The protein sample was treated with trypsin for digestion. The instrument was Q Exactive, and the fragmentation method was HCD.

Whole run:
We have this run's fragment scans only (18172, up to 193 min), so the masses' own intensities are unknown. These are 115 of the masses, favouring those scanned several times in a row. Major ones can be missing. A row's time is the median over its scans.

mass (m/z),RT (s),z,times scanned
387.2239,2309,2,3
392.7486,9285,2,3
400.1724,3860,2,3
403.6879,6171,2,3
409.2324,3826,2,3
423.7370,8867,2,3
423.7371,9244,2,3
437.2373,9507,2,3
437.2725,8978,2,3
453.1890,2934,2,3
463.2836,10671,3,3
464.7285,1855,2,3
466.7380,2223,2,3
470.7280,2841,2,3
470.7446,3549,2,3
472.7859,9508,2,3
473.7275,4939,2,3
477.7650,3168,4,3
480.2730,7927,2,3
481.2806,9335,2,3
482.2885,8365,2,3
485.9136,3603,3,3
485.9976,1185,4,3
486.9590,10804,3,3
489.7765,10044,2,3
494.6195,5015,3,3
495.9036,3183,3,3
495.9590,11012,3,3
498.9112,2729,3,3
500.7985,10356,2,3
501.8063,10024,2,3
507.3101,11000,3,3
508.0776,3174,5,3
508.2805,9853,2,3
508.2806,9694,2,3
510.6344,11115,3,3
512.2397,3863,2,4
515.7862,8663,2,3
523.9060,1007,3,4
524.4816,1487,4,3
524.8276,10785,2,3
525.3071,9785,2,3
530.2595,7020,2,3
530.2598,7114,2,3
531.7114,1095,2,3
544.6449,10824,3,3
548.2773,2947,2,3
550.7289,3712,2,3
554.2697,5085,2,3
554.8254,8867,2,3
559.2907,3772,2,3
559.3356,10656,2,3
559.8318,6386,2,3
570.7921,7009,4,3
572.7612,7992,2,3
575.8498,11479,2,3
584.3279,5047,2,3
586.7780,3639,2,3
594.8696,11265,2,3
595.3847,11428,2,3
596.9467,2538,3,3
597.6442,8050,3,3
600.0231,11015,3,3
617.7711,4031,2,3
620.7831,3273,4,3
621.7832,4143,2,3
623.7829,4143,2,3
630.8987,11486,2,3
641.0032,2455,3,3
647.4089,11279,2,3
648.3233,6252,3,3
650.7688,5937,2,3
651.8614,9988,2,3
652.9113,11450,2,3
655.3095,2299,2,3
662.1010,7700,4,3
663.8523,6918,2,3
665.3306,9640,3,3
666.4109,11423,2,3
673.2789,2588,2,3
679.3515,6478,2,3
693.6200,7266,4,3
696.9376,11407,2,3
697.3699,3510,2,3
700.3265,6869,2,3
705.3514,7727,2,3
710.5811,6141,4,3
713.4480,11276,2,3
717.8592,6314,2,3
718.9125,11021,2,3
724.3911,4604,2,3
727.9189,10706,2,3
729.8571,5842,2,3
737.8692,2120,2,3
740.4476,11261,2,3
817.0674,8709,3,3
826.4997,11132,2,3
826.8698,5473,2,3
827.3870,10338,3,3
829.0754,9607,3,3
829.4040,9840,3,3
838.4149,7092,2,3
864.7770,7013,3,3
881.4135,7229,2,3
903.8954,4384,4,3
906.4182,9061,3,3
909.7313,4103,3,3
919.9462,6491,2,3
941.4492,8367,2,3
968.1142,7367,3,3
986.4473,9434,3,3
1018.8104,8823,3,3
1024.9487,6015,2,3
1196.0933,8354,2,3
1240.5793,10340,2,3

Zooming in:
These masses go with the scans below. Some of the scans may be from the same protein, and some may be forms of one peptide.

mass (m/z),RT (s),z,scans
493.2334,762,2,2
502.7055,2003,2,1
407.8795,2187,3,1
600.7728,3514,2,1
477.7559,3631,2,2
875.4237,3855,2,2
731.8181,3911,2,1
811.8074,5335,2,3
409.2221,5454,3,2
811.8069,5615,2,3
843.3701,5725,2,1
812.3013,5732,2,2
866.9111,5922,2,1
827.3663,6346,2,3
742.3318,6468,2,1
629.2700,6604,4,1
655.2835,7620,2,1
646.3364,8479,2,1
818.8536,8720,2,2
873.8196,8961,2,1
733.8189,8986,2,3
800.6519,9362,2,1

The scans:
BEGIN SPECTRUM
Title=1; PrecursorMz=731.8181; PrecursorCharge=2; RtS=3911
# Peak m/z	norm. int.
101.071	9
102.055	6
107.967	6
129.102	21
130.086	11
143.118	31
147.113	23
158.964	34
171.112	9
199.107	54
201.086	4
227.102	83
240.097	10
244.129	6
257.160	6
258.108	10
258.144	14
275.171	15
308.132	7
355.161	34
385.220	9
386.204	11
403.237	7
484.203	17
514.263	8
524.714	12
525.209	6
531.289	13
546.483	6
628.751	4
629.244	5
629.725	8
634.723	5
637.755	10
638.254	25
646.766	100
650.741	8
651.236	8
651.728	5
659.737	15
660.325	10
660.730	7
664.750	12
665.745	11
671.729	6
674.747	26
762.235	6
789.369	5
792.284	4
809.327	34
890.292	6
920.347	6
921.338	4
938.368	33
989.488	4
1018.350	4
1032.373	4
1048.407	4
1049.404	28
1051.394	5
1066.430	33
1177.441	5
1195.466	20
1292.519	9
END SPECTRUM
Sequence: GLPEQEC[+45.9877]EQQQK
Probability: 90%
Fragment assignments:
147.113,y1
275.171,y2
531.289,y4
660.325,y5
809.327,y6
938.368,y7
1066.430,y8
1195.466,y9
1292.519,y10
646.766,y10^2
171.112,b2
129.102,y1-H2O
130.086,y1-NH3
257.160,y2-H2O
258.144,y2-NH3
385.220,y3-H2O
386.204,y3-NH3
514.263,y4-NH3
921.338,y7-NH3
1048.407,y8-H2O
1049.404,y8-NH3
524.714,y8-H2O^2
525.209,y8-NH3^2
637.755,y10-H2O^2
638.254,y10-NH3^2
143.118,a2
199.107,int. PE-CO
227.102,int. PE
240.097,int. EQ-H2O
258.108,int. EQ
355.161,int. PEQ
484.203,int. PEQE
101.071,immonium Q
102.055,immonium E

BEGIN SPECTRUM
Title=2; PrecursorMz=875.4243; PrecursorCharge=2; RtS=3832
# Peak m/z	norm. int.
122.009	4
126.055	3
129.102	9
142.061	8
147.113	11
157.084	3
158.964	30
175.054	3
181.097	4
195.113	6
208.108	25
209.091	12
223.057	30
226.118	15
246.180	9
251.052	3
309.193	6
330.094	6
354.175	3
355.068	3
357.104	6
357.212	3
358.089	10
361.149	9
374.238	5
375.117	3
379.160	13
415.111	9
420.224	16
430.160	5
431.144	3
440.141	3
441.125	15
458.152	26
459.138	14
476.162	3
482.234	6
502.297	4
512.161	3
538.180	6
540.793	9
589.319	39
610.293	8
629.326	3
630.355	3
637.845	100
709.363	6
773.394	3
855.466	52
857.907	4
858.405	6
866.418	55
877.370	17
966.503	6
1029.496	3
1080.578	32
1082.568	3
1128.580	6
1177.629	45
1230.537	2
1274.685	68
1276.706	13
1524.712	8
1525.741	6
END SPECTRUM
Sequence: QPC[+45.9877]TPPPQPQQQQVK
Probability: 90%
Fragment assignments:
147.113,y1
246.180,y2
374.238,y3
502.297,y4
630.355,y5
855.466,y7
1080.578,y9
540.793,y9^2
1177.629,y10
589.319,y10^2
1274.685,y11
637.845,y11^2
226.118,b2
375.117,b3
476.162,b4
129.102,y1-H2O
357.212,y3-NH3
966.503,y8-NH3
629.326,y11-NH3^2
208.108,b2-H2O
209.091,b2-NH3
357.104,b3-H2O
358.089,b3-NH3
458.152,b4-H2O
459.138,b4-NH3
877.370,b8-H2O
1230.537,b11-H2O
866.418,precursor-H2O^2
195.113,int. PP
223.057,int. C[+45.9877]T-CO
251.052,int. C[+45.9877]T
354.175,int. QPQ
420.224,int. PPPQ
482.234,int. QPQQ
610.293,int. PQQQQ
709.363,int. PQQQQV

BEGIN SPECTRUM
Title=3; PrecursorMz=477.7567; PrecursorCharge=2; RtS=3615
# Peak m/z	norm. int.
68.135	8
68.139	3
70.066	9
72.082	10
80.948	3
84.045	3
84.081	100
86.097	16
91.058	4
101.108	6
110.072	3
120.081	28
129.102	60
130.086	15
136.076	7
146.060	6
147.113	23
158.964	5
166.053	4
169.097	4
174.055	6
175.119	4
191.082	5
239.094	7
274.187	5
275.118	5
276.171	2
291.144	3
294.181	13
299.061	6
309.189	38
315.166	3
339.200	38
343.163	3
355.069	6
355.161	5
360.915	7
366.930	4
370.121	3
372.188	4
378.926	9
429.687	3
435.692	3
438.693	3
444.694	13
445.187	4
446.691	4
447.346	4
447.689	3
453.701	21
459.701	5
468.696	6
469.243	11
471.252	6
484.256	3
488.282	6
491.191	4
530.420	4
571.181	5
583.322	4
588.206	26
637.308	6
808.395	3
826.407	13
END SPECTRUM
Sequence: KGADVW(+3.99)FK
Probability: 90%
Fragment assignments:
147.113,y1
294.181,y2
484.256,y3
583.322,y4
826.407,y7
372.188,b4
471.252,b5
808.395,b7
129.102,y1-H2O
130.086,y1-NH3
276.171,y2-H2O
169.097,b2-NH3
355.161,b4-NH3
101.108,a1
469.243,precursor-NH3^2
343.163,int. GADV
72.082,immonium V
84.081,immonium K-NH3
120.081,immonium F

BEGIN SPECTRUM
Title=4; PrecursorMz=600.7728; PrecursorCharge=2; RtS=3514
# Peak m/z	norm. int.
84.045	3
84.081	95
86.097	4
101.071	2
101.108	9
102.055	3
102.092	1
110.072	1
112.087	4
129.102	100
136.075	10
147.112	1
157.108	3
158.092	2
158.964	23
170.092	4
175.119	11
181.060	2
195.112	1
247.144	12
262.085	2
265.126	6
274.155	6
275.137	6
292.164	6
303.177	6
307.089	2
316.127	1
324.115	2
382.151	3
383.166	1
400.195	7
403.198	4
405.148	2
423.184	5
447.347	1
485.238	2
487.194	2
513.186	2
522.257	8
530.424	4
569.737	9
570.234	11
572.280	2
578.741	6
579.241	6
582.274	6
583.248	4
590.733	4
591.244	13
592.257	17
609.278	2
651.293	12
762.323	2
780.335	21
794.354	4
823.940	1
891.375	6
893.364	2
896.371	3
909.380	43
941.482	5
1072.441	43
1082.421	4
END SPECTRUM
Sequence: KYEEEVVC[+45.9877]R
Probability: 90%
Fragment assignments:
175.119,y1
324.115,y2
423.184,y3
522.257,y4
651.293,y5
780.335,y6
909.380,y7
1072.441,y8
292.164,b2
157.108,y1-H2O
158.092,y1-NH3
307.089,y2-NH3
762.323,y6-H2O
891.375,y7-H2O
274.155,b2-H2O
275.137,b2-NH3
403.198,b3-H2O
101.108,a1
592.257,precursor-NH3^2
84.045,immonium E-H2O
84.081,immonium K-NH3
102.055,immonium E
112.087,immonium R-NH3
136.075,immonium Y

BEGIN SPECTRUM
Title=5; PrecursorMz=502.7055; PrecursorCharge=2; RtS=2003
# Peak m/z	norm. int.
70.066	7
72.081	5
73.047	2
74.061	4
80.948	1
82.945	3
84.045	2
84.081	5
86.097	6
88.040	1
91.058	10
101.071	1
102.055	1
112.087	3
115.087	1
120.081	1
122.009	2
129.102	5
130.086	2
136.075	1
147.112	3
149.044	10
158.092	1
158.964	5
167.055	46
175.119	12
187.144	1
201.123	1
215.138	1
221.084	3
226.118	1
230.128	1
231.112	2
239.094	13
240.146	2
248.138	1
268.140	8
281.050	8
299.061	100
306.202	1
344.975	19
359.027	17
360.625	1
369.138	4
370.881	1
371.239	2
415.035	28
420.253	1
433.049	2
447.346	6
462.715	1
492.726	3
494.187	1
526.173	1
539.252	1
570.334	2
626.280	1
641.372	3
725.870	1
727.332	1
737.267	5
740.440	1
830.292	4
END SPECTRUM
Sequence: [-17.0265]-QRPNSC[+45.9877]DR
Probability: 90%
Fragment assignments:
175.119,y1
526.173,y4
737.267,y6
369.138,y6^2
268.140,b2
830.292,b7
158.092,y1-NH3
360.625,y6-NH3^2
84.045,a1
240.146,a2
494.187,precursor-NH3^2
70.066,immonium P
88.040,immonium D
101.071,immonium Q
112.087,immonium R-NH3
Probably mixed in: GRKPTVEVAAQPVR (3+), giving y3 371.239, y5 570.334, y6 641.372, y7 740.440

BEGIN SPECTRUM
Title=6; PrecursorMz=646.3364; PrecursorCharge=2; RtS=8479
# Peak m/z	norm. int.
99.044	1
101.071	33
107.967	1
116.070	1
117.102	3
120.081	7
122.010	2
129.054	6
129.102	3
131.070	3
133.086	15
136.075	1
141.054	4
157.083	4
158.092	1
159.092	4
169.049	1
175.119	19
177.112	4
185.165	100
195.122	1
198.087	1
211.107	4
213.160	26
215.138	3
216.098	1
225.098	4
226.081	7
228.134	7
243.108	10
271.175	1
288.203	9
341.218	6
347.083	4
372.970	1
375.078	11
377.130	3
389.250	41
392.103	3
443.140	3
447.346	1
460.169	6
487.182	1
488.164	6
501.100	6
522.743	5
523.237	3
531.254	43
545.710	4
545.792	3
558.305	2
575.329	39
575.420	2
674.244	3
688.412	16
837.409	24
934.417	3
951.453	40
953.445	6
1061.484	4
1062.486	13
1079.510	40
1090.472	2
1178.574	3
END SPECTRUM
Sequence: LVQNC[+45.9877]LWTLR
Probability: 90%
Fragment assignments:
175.119,y1
288.203,y2
389.250,y3
575.329,y4
688.412,y5
837.409,y6
951.453,y7
1079.510,y8
1178.574,y9
213.160,b2
341.218,b3
158.092,y1-NH3
271.175,y2-NH3
558.305,y4-NH3
1062.486,y8-NH3
531.254,y8-H2O^2
185.165,a2
215.138,int. TL
228.134,int. VQ
243.108,int. QN
377.130,int. NC[+45.9877]L
392.103,int. QNC[+45.9877]
101.071,immonium Q
159.092,immonium W

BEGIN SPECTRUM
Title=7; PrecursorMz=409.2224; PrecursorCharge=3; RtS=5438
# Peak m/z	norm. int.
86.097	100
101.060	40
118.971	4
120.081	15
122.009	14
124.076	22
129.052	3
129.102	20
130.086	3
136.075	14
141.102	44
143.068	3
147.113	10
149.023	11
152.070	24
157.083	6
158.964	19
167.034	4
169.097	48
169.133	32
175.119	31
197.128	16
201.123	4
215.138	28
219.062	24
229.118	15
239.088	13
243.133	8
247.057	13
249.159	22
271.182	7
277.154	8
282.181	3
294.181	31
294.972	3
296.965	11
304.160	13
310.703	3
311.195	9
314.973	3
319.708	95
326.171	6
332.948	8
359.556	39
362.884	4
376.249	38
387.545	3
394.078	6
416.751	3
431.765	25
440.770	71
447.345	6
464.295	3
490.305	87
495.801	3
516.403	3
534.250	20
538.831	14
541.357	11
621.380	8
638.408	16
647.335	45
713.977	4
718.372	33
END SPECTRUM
Sequence: C[+45.9877]PVEIPPIRR
Probability: 90%
Fragment assignments:
175.119,y1
541.357,y4
271.182,y4^2
638.408,y5
319.708,y5^2
376.249,y6^2
440.770,y7^2
294.181,y7^3
490.305,y8^2
538.831,y9^2
359.556,y9^3
247.057,b2
621.380,y5-NH3
311.195,y5-NH3^2
431.765,y7-H2O^2
122.009,a1
219.062,a2
169.133,int. PV-CO
197.128,int. PV
201.123,int. VE-CO
215.138,int. EI-CO
229.118,int. VE
243.133,int. EI
326.171,int. PVE
464.295,int. PPIR
86.097,immonium L/I

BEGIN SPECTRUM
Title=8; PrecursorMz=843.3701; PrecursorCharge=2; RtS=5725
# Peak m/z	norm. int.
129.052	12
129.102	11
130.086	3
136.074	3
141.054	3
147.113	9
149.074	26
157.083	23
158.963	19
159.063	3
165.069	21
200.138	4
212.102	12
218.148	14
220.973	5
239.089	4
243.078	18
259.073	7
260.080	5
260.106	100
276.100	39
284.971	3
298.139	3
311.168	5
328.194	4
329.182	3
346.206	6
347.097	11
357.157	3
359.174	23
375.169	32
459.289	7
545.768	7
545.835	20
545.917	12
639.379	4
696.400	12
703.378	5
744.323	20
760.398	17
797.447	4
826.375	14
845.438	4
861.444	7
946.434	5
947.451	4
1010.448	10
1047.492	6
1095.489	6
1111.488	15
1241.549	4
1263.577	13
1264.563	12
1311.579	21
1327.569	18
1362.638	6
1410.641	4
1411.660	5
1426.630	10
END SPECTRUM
Sequence: MQVSETC[+45.9877]TGPM[+15.9949]LQAK
Probability: 90%
Fragment assignments:
147.113,y1
218.148,y2
346.206,y3
459.289,y4
703.378,y6
760.398,y7
861.444,y8
1010.448,y9
1111.488,y10
1327.569,y12
1426.630,y13
260.106,b2
359.174,b3
129.102,y1-H2O
130.086,y1-NH3
200.138,y2-H2O
328.194,y3-H2O
329.182,y3-NH3
639.379,y6-CH4SO
696.400,y7-CH4SO
797.447,y8-CH4SO
1047.492,y10-CH4SO
1362.638,y13-CH4SO
243.078,b2-NH3

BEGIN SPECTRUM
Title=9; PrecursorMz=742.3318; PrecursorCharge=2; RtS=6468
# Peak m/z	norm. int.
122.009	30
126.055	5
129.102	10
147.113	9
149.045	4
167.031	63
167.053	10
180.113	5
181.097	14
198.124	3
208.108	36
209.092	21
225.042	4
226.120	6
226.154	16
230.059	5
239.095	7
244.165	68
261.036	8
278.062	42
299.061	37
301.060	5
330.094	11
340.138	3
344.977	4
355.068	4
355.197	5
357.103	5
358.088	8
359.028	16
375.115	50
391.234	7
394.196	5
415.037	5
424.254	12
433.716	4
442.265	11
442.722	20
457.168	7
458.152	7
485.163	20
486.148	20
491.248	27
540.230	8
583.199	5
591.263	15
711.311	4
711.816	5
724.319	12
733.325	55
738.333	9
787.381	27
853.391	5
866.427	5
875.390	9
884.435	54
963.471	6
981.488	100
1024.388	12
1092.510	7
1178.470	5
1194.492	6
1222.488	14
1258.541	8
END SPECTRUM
Sequence: QPC[+45.9877]QPPPVC[+45.9877]PTPK
Probability: 90%
Fragment assignments:
147.113,y1
244.165,y2
442.265,y4
591.263,y5
787.381,y7
394.196,y7^2
884.435,y8
442.722,y8^2
981.488,y9
491.248,y9^2
1258.541,y11
226.120,b2
375.115,b3
129.102,y1-H2O
226.154,y2-H2O
424.254,y4-H2O
866.427,y8-H2O
433.716,y8-H2O^2
963.471,y9-H2O
208.108,b2-H2O
209.092,b2-NH3
357.103,b3-H2O
358.088,b3-NH3
485.163,b4-H2O
486.148,b4-NH3
583.199,b5-NH3
875.390,b8-H2O
1024.388,b9-H2O
1222.488,b11-H2O
198.124,a2
733.325,precursor-H2O^2
278.062,int. C[+45.9877]Q
391.234,int. PPPV
540.230,int. PPPVC[+45.9877]

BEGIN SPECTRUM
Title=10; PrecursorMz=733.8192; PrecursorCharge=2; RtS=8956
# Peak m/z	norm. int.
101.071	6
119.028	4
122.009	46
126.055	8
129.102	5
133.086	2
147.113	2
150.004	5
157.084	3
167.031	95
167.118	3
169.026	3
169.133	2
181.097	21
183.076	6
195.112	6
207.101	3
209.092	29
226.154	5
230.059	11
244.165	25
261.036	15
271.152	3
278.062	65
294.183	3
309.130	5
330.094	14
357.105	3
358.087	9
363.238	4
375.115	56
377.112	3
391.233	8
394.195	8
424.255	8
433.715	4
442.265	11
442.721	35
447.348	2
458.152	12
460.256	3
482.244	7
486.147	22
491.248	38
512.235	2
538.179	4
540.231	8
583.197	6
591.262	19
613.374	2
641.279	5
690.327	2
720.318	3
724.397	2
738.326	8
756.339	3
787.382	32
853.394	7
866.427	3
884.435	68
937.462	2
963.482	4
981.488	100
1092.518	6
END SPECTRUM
Compared with scan 9, the neutral mass is about 17.03 Da lighter. Shared peaks include that scan's y4, y5, y7, y7^2, y8, y8^2, y9 and y9^2. Moved by the same mass: scan 9's b2 to 209.092, b3 to 358.087.
Sequence: [-17.0265]-QPC[+45.9877]QPPPVC[+45.9877]PTPK
Probability: 90%
Fragment assignments:
147.113,y1
244.165,y2
442.265,y4
591.262,y5
690.327,y6
787.382,y7
394.195,y7^2
884.435,y8
442.721,y8^2
981.488,y9
491.248,y9^2
209.092,b2
358.087,b3
486.147,b4
583.197,b5
129.102,y1-H2O
226.154,y2-H2O
424.255,y4-H2O
866.427,y8-H2O
433.715,y8-H2O^2
963.482,y9-H2O
482.244,y9-H2O^2
1092.518,y10-NH3
181.097,a2
330.094,a3
458.152,a4
167.118,int. PP-CO
195.112,int. PP
278.062,int. C[+45.9877]Q
294.183,int. PPV
375.115,int. PC[+45.9877]Q
391.233,int. PPPV
540.231,int. PPPVC[+45.9877]
641.279,int. PPVC[+45.9877]PT
101.071,immonium Q

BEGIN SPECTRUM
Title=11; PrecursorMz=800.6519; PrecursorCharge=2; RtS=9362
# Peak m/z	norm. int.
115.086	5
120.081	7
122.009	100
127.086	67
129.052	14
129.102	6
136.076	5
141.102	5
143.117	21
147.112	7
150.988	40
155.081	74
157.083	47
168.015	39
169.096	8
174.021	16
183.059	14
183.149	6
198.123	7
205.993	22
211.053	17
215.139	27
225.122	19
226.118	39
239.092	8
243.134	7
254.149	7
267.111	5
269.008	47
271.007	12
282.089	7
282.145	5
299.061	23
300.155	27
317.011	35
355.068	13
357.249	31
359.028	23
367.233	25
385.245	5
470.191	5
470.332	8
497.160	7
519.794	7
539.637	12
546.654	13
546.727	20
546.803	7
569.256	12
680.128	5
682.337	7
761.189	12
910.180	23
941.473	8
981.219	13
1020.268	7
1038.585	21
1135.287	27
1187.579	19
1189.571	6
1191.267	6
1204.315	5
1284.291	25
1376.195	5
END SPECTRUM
Sequence: GPAC[+45.9877]C[+45.9877]DHEDDC[+45.9877]C[+45.9877]C[+45.9877]
Probability: 90%
Fragment assignments:
168.015,y1
317.011,y2
155.081,b2
226.118,b3
1020.268,b9
1135.287,b10
1284.291,b11
127.086,a2
198.123,a3
497.160,int. DHED

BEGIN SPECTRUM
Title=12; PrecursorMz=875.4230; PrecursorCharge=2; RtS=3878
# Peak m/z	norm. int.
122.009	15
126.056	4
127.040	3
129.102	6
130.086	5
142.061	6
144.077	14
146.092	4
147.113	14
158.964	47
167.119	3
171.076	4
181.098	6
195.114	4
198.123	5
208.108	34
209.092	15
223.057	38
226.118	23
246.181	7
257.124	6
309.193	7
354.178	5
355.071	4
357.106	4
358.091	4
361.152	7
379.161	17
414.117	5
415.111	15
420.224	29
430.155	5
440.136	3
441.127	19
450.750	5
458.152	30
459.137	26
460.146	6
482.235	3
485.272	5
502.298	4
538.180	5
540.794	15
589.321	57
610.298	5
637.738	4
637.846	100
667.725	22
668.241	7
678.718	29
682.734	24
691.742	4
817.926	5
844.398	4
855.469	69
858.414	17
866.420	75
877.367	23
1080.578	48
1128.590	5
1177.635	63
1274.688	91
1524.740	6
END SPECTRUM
The same precursor as scan 2. Recurring here: that scan's y4, y7, y9, y9^2, y10, y10^2, y11 and y11^2.
Sequence: QPC[+45.9877]TPPPQPQQQQVK
Probability: 90%
Fragment assignments:
147.113,y1
246.181,y2
502.298,y4
855.469,y7
1080.578,y9
540.794,y9^2
1177.635,y10
589.321,y10^2
1274.688,y11
637.846,y11^2
1524.740,y13
226.118,b2
129.102,y1-H2O
130.086,y1-NH3
485.272,y4-NH3
208.108,b2-H2O
209.092,b2-NH3
357.106,b3-H2O
358.091,b3-NH3
458.152,b4-H2O
459.137,b4-NH3
877.367,b8-H2O
198.123,a2
866.420,precursor-H2O^2
167.119,int. PP-CO
195.114,int. PP
257.124,int. QQ
354.178,int. QPQ
420.224,int. PPPQ
482.235,int. QPQQ
610.298,int. PQQQQ

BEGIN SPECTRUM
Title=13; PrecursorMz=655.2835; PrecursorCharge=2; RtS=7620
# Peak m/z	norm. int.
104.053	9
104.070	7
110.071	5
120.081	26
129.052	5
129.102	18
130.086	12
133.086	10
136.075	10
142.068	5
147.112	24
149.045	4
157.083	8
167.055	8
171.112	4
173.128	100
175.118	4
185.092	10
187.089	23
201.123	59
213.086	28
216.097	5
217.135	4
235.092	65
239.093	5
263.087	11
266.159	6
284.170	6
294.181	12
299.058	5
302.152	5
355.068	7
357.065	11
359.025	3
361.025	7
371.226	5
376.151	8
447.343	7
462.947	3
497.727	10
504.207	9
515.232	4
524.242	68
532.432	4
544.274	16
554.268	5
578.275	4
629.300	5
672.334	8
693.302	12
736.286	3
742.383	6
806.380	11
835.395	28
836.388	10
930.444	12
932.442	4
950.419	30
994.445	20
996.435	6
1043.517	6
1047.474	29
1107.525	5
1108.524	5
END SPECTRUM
Sequence: IC[+45.9877]PDYQSYFK
Probability: 90%
Fragment assignments:
147.112,y1
294.181,y2
544.274,y4
672.334,y5
835.395,y6
950.419,y7
1047.474,y8
524.242,y8^2
263.087,b2
129.102,y1-H2O
130.086,y1-NH3
515.232,y8-H2O^2
235.092,a2
376.151,int. PDY
504.207,int. PDYQ
120.081,immonium F
136.075,immonium Y

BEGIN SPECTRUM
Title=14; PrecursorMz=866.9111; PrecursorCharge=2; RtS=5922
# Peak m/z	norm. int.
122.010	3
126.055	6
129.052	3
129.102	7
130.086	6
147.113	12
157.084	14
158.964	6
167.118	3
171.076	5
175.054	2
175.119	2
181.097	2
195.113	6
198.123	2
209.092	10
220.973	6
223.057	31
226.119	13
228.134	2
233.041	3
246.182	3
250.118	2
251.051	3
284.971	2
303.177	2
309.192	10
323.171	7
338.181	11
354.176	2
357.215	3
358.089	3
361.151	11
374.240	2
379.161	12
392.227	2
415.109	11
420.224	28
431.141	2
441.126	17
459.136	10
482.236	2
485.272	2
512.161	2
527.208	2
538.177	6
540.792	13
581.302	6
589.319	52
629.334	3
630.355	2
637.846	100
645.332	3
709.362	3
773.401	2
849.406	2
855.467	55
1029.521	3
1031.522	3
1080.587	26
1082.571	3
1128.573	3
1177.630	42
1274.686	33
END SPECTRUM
Against scan 12, the neutral mass is about 17.02 Da lighter. Recurring here: that scan's y2, y7, y9, y9^2, y10, y10^2, y11 and y11^2. Shifted by that mass: that scan's b2 to 209.092.
Sequence: [-17.0265]-QPC[+45.9877]TPPPQPQQQQVK
Probability: 90%
Fragment assignments:
147.113,y1
246.182,y2
374.240,y3
630.355,y5
855.467,y7
1080.587,y9
540.792,y9^2
1177.630,y10
589.319,y10^2
1274.686,y11
637.846,y11^2
209.092,b2
358.089,b3
459.136,b4
129.102,y1-H2O
130.086,y1-NH3
357.215,y3-NH3
485.272,y4-NH3
629.334,y11-NH3^2
441.126,b4-H2O
538.177,b5-H2O
181.097,a2
431.141,a4
167.118,int. PP-CO
195.113,int. PP
198.123,int. PQ-CO
223.057,int. C[+45.9877]T-CO
226.119,int. PQ
228.134,int. QV
233.041,int. C[+45.9877]T-H2O
251.051,int. C[+45.9877]T
323.171,int. PPQ
354.176,int. QPQ
420.224,int. PPPQ
482.236,int. QPQQ
645.332,int. PPPQPQ
709.362,int. PQQQQV

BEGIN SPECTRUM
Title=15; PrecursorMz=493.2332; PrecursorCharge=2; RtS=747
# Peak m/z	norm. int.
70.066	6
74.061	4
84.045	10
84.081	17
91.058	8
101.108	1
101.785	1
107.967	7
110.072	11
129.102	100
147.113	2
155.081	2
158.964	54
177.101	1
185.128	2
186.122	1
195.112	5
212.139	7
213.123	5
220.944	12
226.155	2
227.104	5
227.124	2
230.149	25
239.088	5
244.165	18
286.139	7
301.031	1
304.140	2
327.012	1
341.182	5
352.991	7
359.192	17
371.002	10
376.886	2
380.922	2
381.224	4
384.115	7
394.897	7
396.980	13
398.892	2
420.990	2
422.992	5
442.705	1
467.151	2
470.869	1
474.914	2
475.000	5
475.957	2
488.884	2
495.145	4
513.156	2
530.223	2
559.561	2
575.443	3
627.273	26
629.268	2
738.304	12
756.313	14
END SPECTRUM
Sequence: TKEPC[+45.9877]HPK
Probability: 90%
Fragment assignments:
147.113,y1
244.165,y2
381.224,y3
530.223,y4
627.273,y5
756.313,y6
442.705,y7^2
230.149,b2
359.192,b3
129.102,y1-H2O
226.155,y2-H2O
738.304,y6-H2O
212.139,b2-H2O
213.123,b2-NH3
341.182,b3-H2O
74.061,a1
384.115,int. PC[+45.9877]H
513.156,int. EPC[+45.9877]H
70.066,immonium P
84.045,immonium E-H2O
84.081,immonium K-NH3
101.108,immonium K
110.072,immonium H

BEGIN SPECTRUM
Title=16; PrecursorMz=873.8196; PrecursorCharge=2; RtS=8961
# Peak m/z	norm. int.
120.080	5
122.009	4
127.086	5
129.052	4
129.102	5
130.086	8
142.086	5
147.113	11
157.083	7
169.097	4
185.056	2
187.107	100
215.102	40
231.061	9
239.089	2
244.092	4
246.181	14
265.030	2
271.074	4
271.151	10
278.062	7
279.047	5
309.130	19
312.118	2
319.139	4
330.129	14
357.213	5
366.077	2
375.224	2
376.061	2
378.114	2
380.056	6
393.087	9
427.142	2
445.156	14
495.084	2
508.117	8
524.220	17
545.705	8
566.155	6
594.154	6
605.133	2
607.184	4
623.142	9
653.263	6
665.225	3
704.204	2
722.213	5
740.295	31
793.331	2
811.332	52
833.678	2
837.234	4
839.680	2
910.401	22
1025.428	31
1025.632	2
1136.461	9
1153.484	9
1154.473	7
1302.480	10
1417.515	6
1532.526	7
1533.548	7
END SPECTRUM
Sequence: DVDDC[+45.9877]QDVASEC[+45.9877]EVK
Probability: 90%
Fragment assignments:
147.113,y1
246.181,y2
375.224,y3
524.220,y4
653.263,y5
740.295,y6
811.332,y7
910.401,y8
1025.428,y9
1153.484,y10
1302.480,y11
1417.515,y12
1532.526,y13
215.102,b2
330.129,b3
445.156,b4
594.154,b5
722.213,b6
837.234,b7
129.102,y1-H2O
130.086,y1-NH3
357.213,y3-H2O
1136.461,y10-NH3
312.118,b3-H2O
427.142,b4-H2O
704.204,b6-H2O
187.107,a2
566.155,a5
231.061,int. DD
244.092,int. QD
265.030,int. DC[+45.9877]
278.062,int. C[+45.9877]Q
279.047,int. EC[+45.9877]
366.077,int. SEC[+45.9877]
378.114,int. C[+45.9877]EV
380.056,int. DDC[+45.9877]
393.087,int. DC[+45.9877]Q
508.117,int. DDC[+45.9877]Q

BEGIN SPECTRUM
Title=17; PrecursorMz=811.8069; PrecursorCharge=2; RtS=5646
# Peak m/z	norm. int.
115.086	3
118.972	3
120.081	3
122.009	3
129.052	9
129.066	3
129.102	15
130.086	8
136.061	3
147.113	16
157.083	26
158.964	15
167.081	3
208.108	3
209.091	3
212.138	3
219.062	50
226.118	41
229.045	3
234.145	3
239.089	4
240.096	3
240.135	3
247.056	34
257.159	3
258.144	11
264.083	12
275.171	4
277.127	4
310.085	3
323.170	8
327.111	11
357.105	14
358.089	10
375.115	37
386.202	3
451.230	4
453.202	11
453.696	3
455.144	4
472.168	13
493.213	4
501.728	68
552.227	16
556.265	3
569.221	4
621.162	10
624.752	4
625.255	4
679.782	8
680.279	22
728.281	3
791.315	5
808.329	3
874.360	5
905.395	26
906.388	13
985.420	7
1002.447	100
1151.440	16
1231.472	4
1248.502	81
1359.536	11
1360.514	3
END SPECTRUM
Sequence: C[+45.9877]PQPC[+45.9877]PPQQC[+45.9877]QQK
Probability: 90%
Fragment assignments:
147.113,y1
275.171,y2
552.227,y4
680.279,y5
905.395,y7
453.202,y7^2
1002.447,y8
501.728,y8^2
1151.440,y9
1248.502,y10
624.752,y10^2
247.056,b2
375.115,b3
472.168,b4
621.162,b5
129.102,y1-H2O
130.086,y1-NH3
257.159,y2-H2O
258.144,y2-NH3
386.202,y3-NH3
791.315,y6-NH3
985.420,y8-NH3
493.213,y8-NH3^2
1231.472,y10-NH3
1359.536,y11-NH3
229.045,b2-H2O
357.105,b3-H2O
358.089,b3-NH3
455.144,b4-NH3
122.009,a1
219.062,a2
226.118,int. PQ
323.170,int. PQP
451.230,int. PPQQ
569.221,int. PQPC[+45.9877]P
728.281,int. PPQQC[+45.9877]Q
625.255,y10^2 iso1

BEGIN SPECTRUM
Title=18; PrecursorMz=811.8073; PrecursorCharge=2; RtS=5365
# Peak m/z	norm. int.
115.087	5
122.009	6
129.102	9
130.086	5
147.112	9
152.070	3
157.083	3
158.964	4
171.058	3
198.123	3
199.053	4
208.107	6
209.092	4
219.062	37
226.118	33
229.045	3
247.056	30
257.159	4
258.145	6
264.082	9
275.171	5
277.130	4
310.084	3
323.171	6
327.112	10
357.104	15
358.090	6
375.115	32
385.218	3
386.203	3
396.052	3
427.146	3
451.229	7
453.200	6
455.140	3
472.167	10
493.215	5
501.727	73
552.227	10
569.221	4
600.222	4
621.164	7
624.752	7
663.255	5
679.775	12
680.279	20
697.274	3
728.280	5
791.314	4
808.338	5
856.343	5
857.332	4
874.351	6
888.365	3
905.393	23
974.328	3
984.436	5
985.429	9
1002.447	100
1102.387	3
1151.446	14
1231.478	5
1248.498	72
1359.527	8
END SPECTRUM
The same precursor as scan 17, but 5 min earlier. The peaks in common include scan 17's y5, y7, y7^2, y8, y8^2, y9, y10 and y10^2.
Sequence: C[+45.9877]PQPC[+45.9877]PPQQC[+45.9877]QQK
Probability: 90%
Fragment assignments:
147.112,y1
275.171,y2
552.227,y4
680.279,y5
808.338,y6
905.393,y7
453.200,y7^2
1002.447,y8
501.727,y8^2
1151.446,y9
1248.498,y10
624.752,y10^2
247.056,b2
375.115,b3
472.167,b4
621.164,b5
129.102,y1-H2O
130.086,y1-NH3
257.159,y2-H2O
258.145,y2-NH3
385.218,y3-H2O
386.203,y3-NH3
663.255,y5-NH3
791.314,y6-NH3
888.365,y7-NH3
985.429,y8-NH3
493.215,y8-NH3^2
1231.478,y10-NH3
1359.527,y11-NH3
229.045,b2-H2O
357.104,b3-H2O
358.090,b3-NH3
455.140,b4-NH3
122.009,a1
219.062,a2
198.123,int. PQ-CO
226.118,int. PQ
323.171,int. PQP
451.229,int. PPQQ
569.221,int. PQPC[+45.9877]P
600.222,int. PPQQC[+45.9877]
697.274,int. PC[+45.9877]PPQQ
728.280,int. PPQQC[+45.9877]Q

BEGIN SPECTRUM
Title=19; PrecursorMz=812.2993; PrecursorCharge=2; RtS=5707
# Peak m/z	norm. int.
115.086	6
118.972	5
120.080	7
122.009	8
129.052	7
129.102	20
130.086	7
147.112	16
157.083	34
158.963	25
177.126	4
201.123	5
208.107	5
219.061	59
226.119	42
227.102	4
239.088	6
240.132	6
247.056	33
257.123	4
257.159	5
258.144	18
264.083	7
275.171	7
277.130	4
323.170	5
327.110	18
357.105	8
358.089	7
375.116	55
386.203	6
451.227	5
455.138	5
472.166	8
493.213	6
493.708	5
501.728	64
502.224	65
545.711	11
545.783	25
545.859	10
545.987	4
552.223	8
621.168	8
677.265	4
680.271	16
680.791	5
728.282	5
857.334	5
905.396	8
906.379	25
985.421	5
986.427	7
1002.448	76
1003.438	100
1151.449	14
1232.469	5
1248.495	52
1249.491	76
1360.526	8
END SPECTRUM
Sequence: C[+45.9877]PQPC[+45.9877]PPQQ[+0.9840]C[+45.9877]QQK
Probability: 40%
Other candidates: C[+45.9877]PQPC[+45.9877]PPQ[+0.9840]QC[+45.9877]QQK - 40%
Too few site-determining ions to place the modification firmly.
Fragment assignments (best match):
147.112,y1
275.171,y2
552.223,y4
906.379,y7
1003.438,y8
502.224,y8^2
1249.491,y10
247.056,b2
375.116,b3
472.166,b4
621.168,b5
129.102,y1-H2O
130.086,y1-NH3
257.159,y2-H2O
258.144,y2-NH3
386.203,y3-NH3
493.708,y8-NH3^2
1232.469,y10-NH3
1360.526,y11-NH3
357.105,b3-H2O
358.089,b3-NH3
455.138,b4-NH3
122.009,a1
219.061,a2
226.119,int. PQ
257.123,int. QQ
323.170,int. PQP

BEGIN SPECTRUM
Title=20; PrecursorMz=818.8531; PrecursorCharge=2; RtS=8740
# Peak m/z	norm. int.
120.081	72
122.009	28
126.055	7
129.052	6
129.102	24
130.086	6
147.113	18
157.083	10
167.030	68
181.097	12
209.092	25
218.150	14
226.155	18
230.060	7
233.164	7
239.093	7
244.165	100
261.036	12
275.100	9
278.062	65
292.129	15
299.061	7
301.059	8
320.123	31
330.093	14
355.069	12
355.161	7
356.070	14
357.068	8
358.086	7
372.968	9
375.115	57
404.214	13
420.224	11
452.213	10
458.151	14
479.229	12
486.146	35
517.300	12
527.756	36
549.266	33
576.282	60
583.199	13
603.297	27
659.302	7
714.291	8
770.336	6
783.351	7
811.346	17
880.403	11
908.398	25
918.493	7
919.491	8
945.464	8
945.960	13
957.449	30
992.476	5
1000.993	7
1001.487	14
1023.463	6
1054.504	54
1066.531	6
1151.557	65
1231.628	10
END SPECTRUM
Sequence: [-17.0265]-QPC[+45.9877]QPPPQEPC[+45.9877]IPK
Probability: 90%
Fragment assignments:
147.113,y1
244.165,y2
603.297,y5
957.449,y8
479.229,y8^2
1054.504,y9
527.756,y9^2
1151.557,y10
576.282,y10^2
209.092,b2
358.086,b3
486.146,b4
583.199,b5
129.102,y1-H2O
130.086,y1-NH3
226.155,y2-H2O
181.097,a2
330.093,a3
458.151,a4
355.161,int. PQE
375.115,int. PC[+45.9877]Q
420.224,int. QPPP
452.213,int. PPQE
549.266,int. PPPQE
714.291,int. PQEPC[+45.9877]I

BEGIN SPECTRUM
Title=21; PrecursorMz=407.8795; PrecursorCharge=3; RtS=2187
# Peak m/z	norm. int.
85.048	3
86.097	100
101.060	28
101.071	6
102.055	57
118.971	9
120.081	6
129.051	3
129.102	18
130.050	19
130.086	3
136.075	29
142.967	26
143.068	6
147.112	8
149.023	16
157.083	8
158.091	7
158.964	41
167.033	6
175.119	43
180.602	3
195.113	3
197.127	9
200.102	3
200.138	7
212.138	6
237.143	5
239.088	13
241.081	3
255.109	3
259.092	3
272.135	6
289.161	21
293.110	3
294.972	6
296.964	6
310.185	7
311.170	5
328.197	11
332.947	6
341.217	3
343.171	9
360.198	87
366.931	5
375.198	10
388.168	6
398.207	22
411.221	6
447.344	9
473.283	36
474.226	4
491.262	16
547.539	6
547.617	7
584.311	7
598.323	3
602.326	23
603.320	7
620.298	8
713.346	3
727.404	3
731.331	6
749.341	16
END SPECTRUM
Sequence: ELNGTYAIAGGR
Probability: 90%
Fragment assignments:
175.119,y1
289.161,y3
360.198,y4
180.602,y4^2
473.283,y5
237.143,y5^2
749.341,b7
158.091,y1-NH3
272.135,y3-NH3
343.171,y4-NH3
731.331,b7-H2O
102.055,a1
86.097,immonium L/I
136.075,immonium Y

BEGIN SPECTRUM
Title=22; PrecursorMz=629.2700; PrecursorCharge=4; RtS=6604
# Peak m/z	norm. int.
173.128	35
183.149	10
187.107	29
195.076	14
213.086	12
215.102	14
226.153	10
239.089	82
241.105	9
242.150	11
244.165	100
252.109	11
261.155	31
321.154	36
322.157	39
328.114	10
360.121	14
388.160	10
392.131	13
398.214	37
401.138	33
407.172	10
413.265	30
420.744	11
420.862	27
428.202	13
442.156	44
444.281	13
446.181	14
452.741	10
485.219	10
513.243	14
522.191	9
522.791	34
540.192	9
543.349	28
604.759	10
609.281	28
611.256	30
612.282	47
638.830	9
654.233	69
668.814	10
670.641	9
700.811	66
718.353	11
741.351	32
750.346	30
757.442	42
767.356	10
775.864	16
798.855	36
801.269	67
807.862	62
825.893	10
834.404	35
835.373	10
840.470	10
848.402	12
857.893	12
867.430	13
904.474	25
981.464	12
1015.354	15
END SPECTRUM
Sequence: NPDDPDM(+15.99)VDVFM(+15.99)DHLDIDHNK
Probability: 99%
Fragment assignments:
261.155,y2
398.214,y3
513.243,y4
741.351,y6
700.811,y11^2
750.346,y12^2
807.862,y13^2
442.156,b4
654.233,b6
801.269,b7
1015.354,b9
668.814,y11-CH4SO^2
718.353,y12-CH4SO^2
775.864,y13-CH4SO^2
798.855,y13-H2O^2
195.076,b2-NH3
328.114,int. PDD
360.121,int. PDM(+15.99)
540.192,int. PDDPD

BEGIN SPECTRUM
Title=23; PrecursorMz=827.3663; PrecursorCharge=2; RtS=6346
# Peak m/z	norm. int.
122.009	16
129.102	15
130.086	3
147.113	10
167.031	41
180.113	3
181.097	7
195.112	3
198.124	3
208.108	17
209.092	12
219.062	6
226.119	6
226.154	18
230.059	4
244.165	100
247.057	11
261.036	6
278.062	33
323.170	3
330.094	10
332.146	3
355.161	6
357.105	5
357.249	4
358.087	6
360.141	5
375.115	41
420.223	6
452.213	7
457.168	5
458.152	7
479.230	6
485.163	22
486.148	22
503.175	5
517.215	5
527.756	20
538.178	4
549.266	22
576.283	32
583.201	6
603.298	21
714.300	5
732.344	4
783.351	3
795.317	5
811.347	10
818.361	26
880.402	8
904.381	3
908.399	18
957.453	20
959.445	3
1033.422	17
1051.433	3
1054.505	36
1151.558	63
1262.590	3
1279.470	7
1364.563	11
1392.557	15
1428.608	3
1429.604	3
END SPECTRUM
Compared with scan 20, this peptide measures about 17.03 Da heavier. Recurring here: scan 20's y2, y5, y8, y8^2, y9, y9^2, y10 and y10^2. Moved by the same mass: scan 20's b2 to 226.119, b3 to 375.115, b4 to 503.175.
Sequence: QPC[+45.9877]QPPPQEPC[+45.9877]IPK
Probability: 90%
Fragment assignments:
147.113,y1
244.165,y2
357.249,y3
603.298,y5
732.344,y6
957.453,y8
479.230,y8^2
1054.505,y9
527.756,y9^2
1151.558,y10
576.283,y10^2
1428.608,y12
226.119,b2
375.115,b3
503.175,b4
1051.433,b9
129.102,y1-H2O
130.086,y1-NH3
226.154,y2-H2O
1262.590,y11-NH3
208.108,b2-H2O
209.092,b2-NH3
357.105,b3-H2O
358.087,b3-NH3
485.163,b4-H2O
486.148,b4-NH3
583.201,b5-NH3
904.381,b8-H2O
1033.422,b9-H2O
1279.470,b11-H2O
1392.557,b12-H2O
198.124,a2
818.361,precursor-H2O^2
195.112,int. PP
219.062,int. PC[+45.9877]-CO
247.057,int. PC[+45.9877]
278.062,int. C[+45.9877]Q
323.170,int. QPP
355.161,int. PQE
360.141,int. PC[+45.9877]I
420.223,int. QPPP
452.213,int. PPQE
549.266,int. PPPQE
1429.604,y12 iso1

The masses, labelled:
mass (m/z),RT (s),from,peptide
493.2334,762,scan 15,TKEPC[+45.9877]HPK
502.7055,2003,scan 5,[-17.0265]-QRPNSC[+45.9877]DR
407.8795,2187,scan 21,ELNGTYAIAGGR
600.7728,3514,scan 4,KYEEEVVC[+45.9877]R
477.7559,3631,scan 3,KGADVW(+3.99)FK
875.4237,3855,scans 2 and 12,QPC[+45.9877]TPPPQPQQQQVK
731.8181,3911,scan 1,GLPEQEC[+45.9877]EQQQK
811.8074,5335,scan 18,C[+45.9877]PQPC[+45.9877]PPQQC[+45.9877]QQK
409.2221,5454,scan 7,C[+45.9877]PVEIPPIRR
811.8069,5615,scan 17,C[+45.9877]PQPC[+45.9877]PPQQC[+45.9877]QQK
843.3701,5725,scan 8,MQVSETC[+45.9877]TGPM[+15.9949]LQAK
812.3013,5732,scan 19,C[+45.9877]PQPC[+45.9877]PPQQ[+0.9840]C[+45.9877]QQK (only a guess)
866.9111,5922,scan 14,[-17.0265]-QPC[+45.9877]TPPPQPQQQQVK
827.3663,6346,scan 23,QPC[+45.9877]QPPPQEPC[+45.9877]IPK
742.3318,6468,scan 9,QPC[+45.9877]QPPPVC[+45.9877]PTPK
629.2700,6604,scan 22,NPDDPDM(+15.99)VDVFM(+15.99)DHLDIDHNK
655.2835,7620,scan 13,IC[+45.9877]PDYQSYFK
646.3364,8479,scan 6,LVQNC[+45.9877]LWTLR
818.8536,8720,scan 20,[-17.0265]-QPC[+45.9877]QPPPQEPC[+45.9877]IPK
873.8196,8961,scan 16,DVDDC[+45.9877]QDVASEC[+45.9877]EVK
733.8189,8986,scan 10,[-17.0265]-QPC[+45.9877]QPPPVC[+45.9877]PTPK
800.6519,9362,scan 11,GPAC[+45.9877]C[+45.9877]DHEDDC[+45.9877]C[+45.9877]C[+45.9877]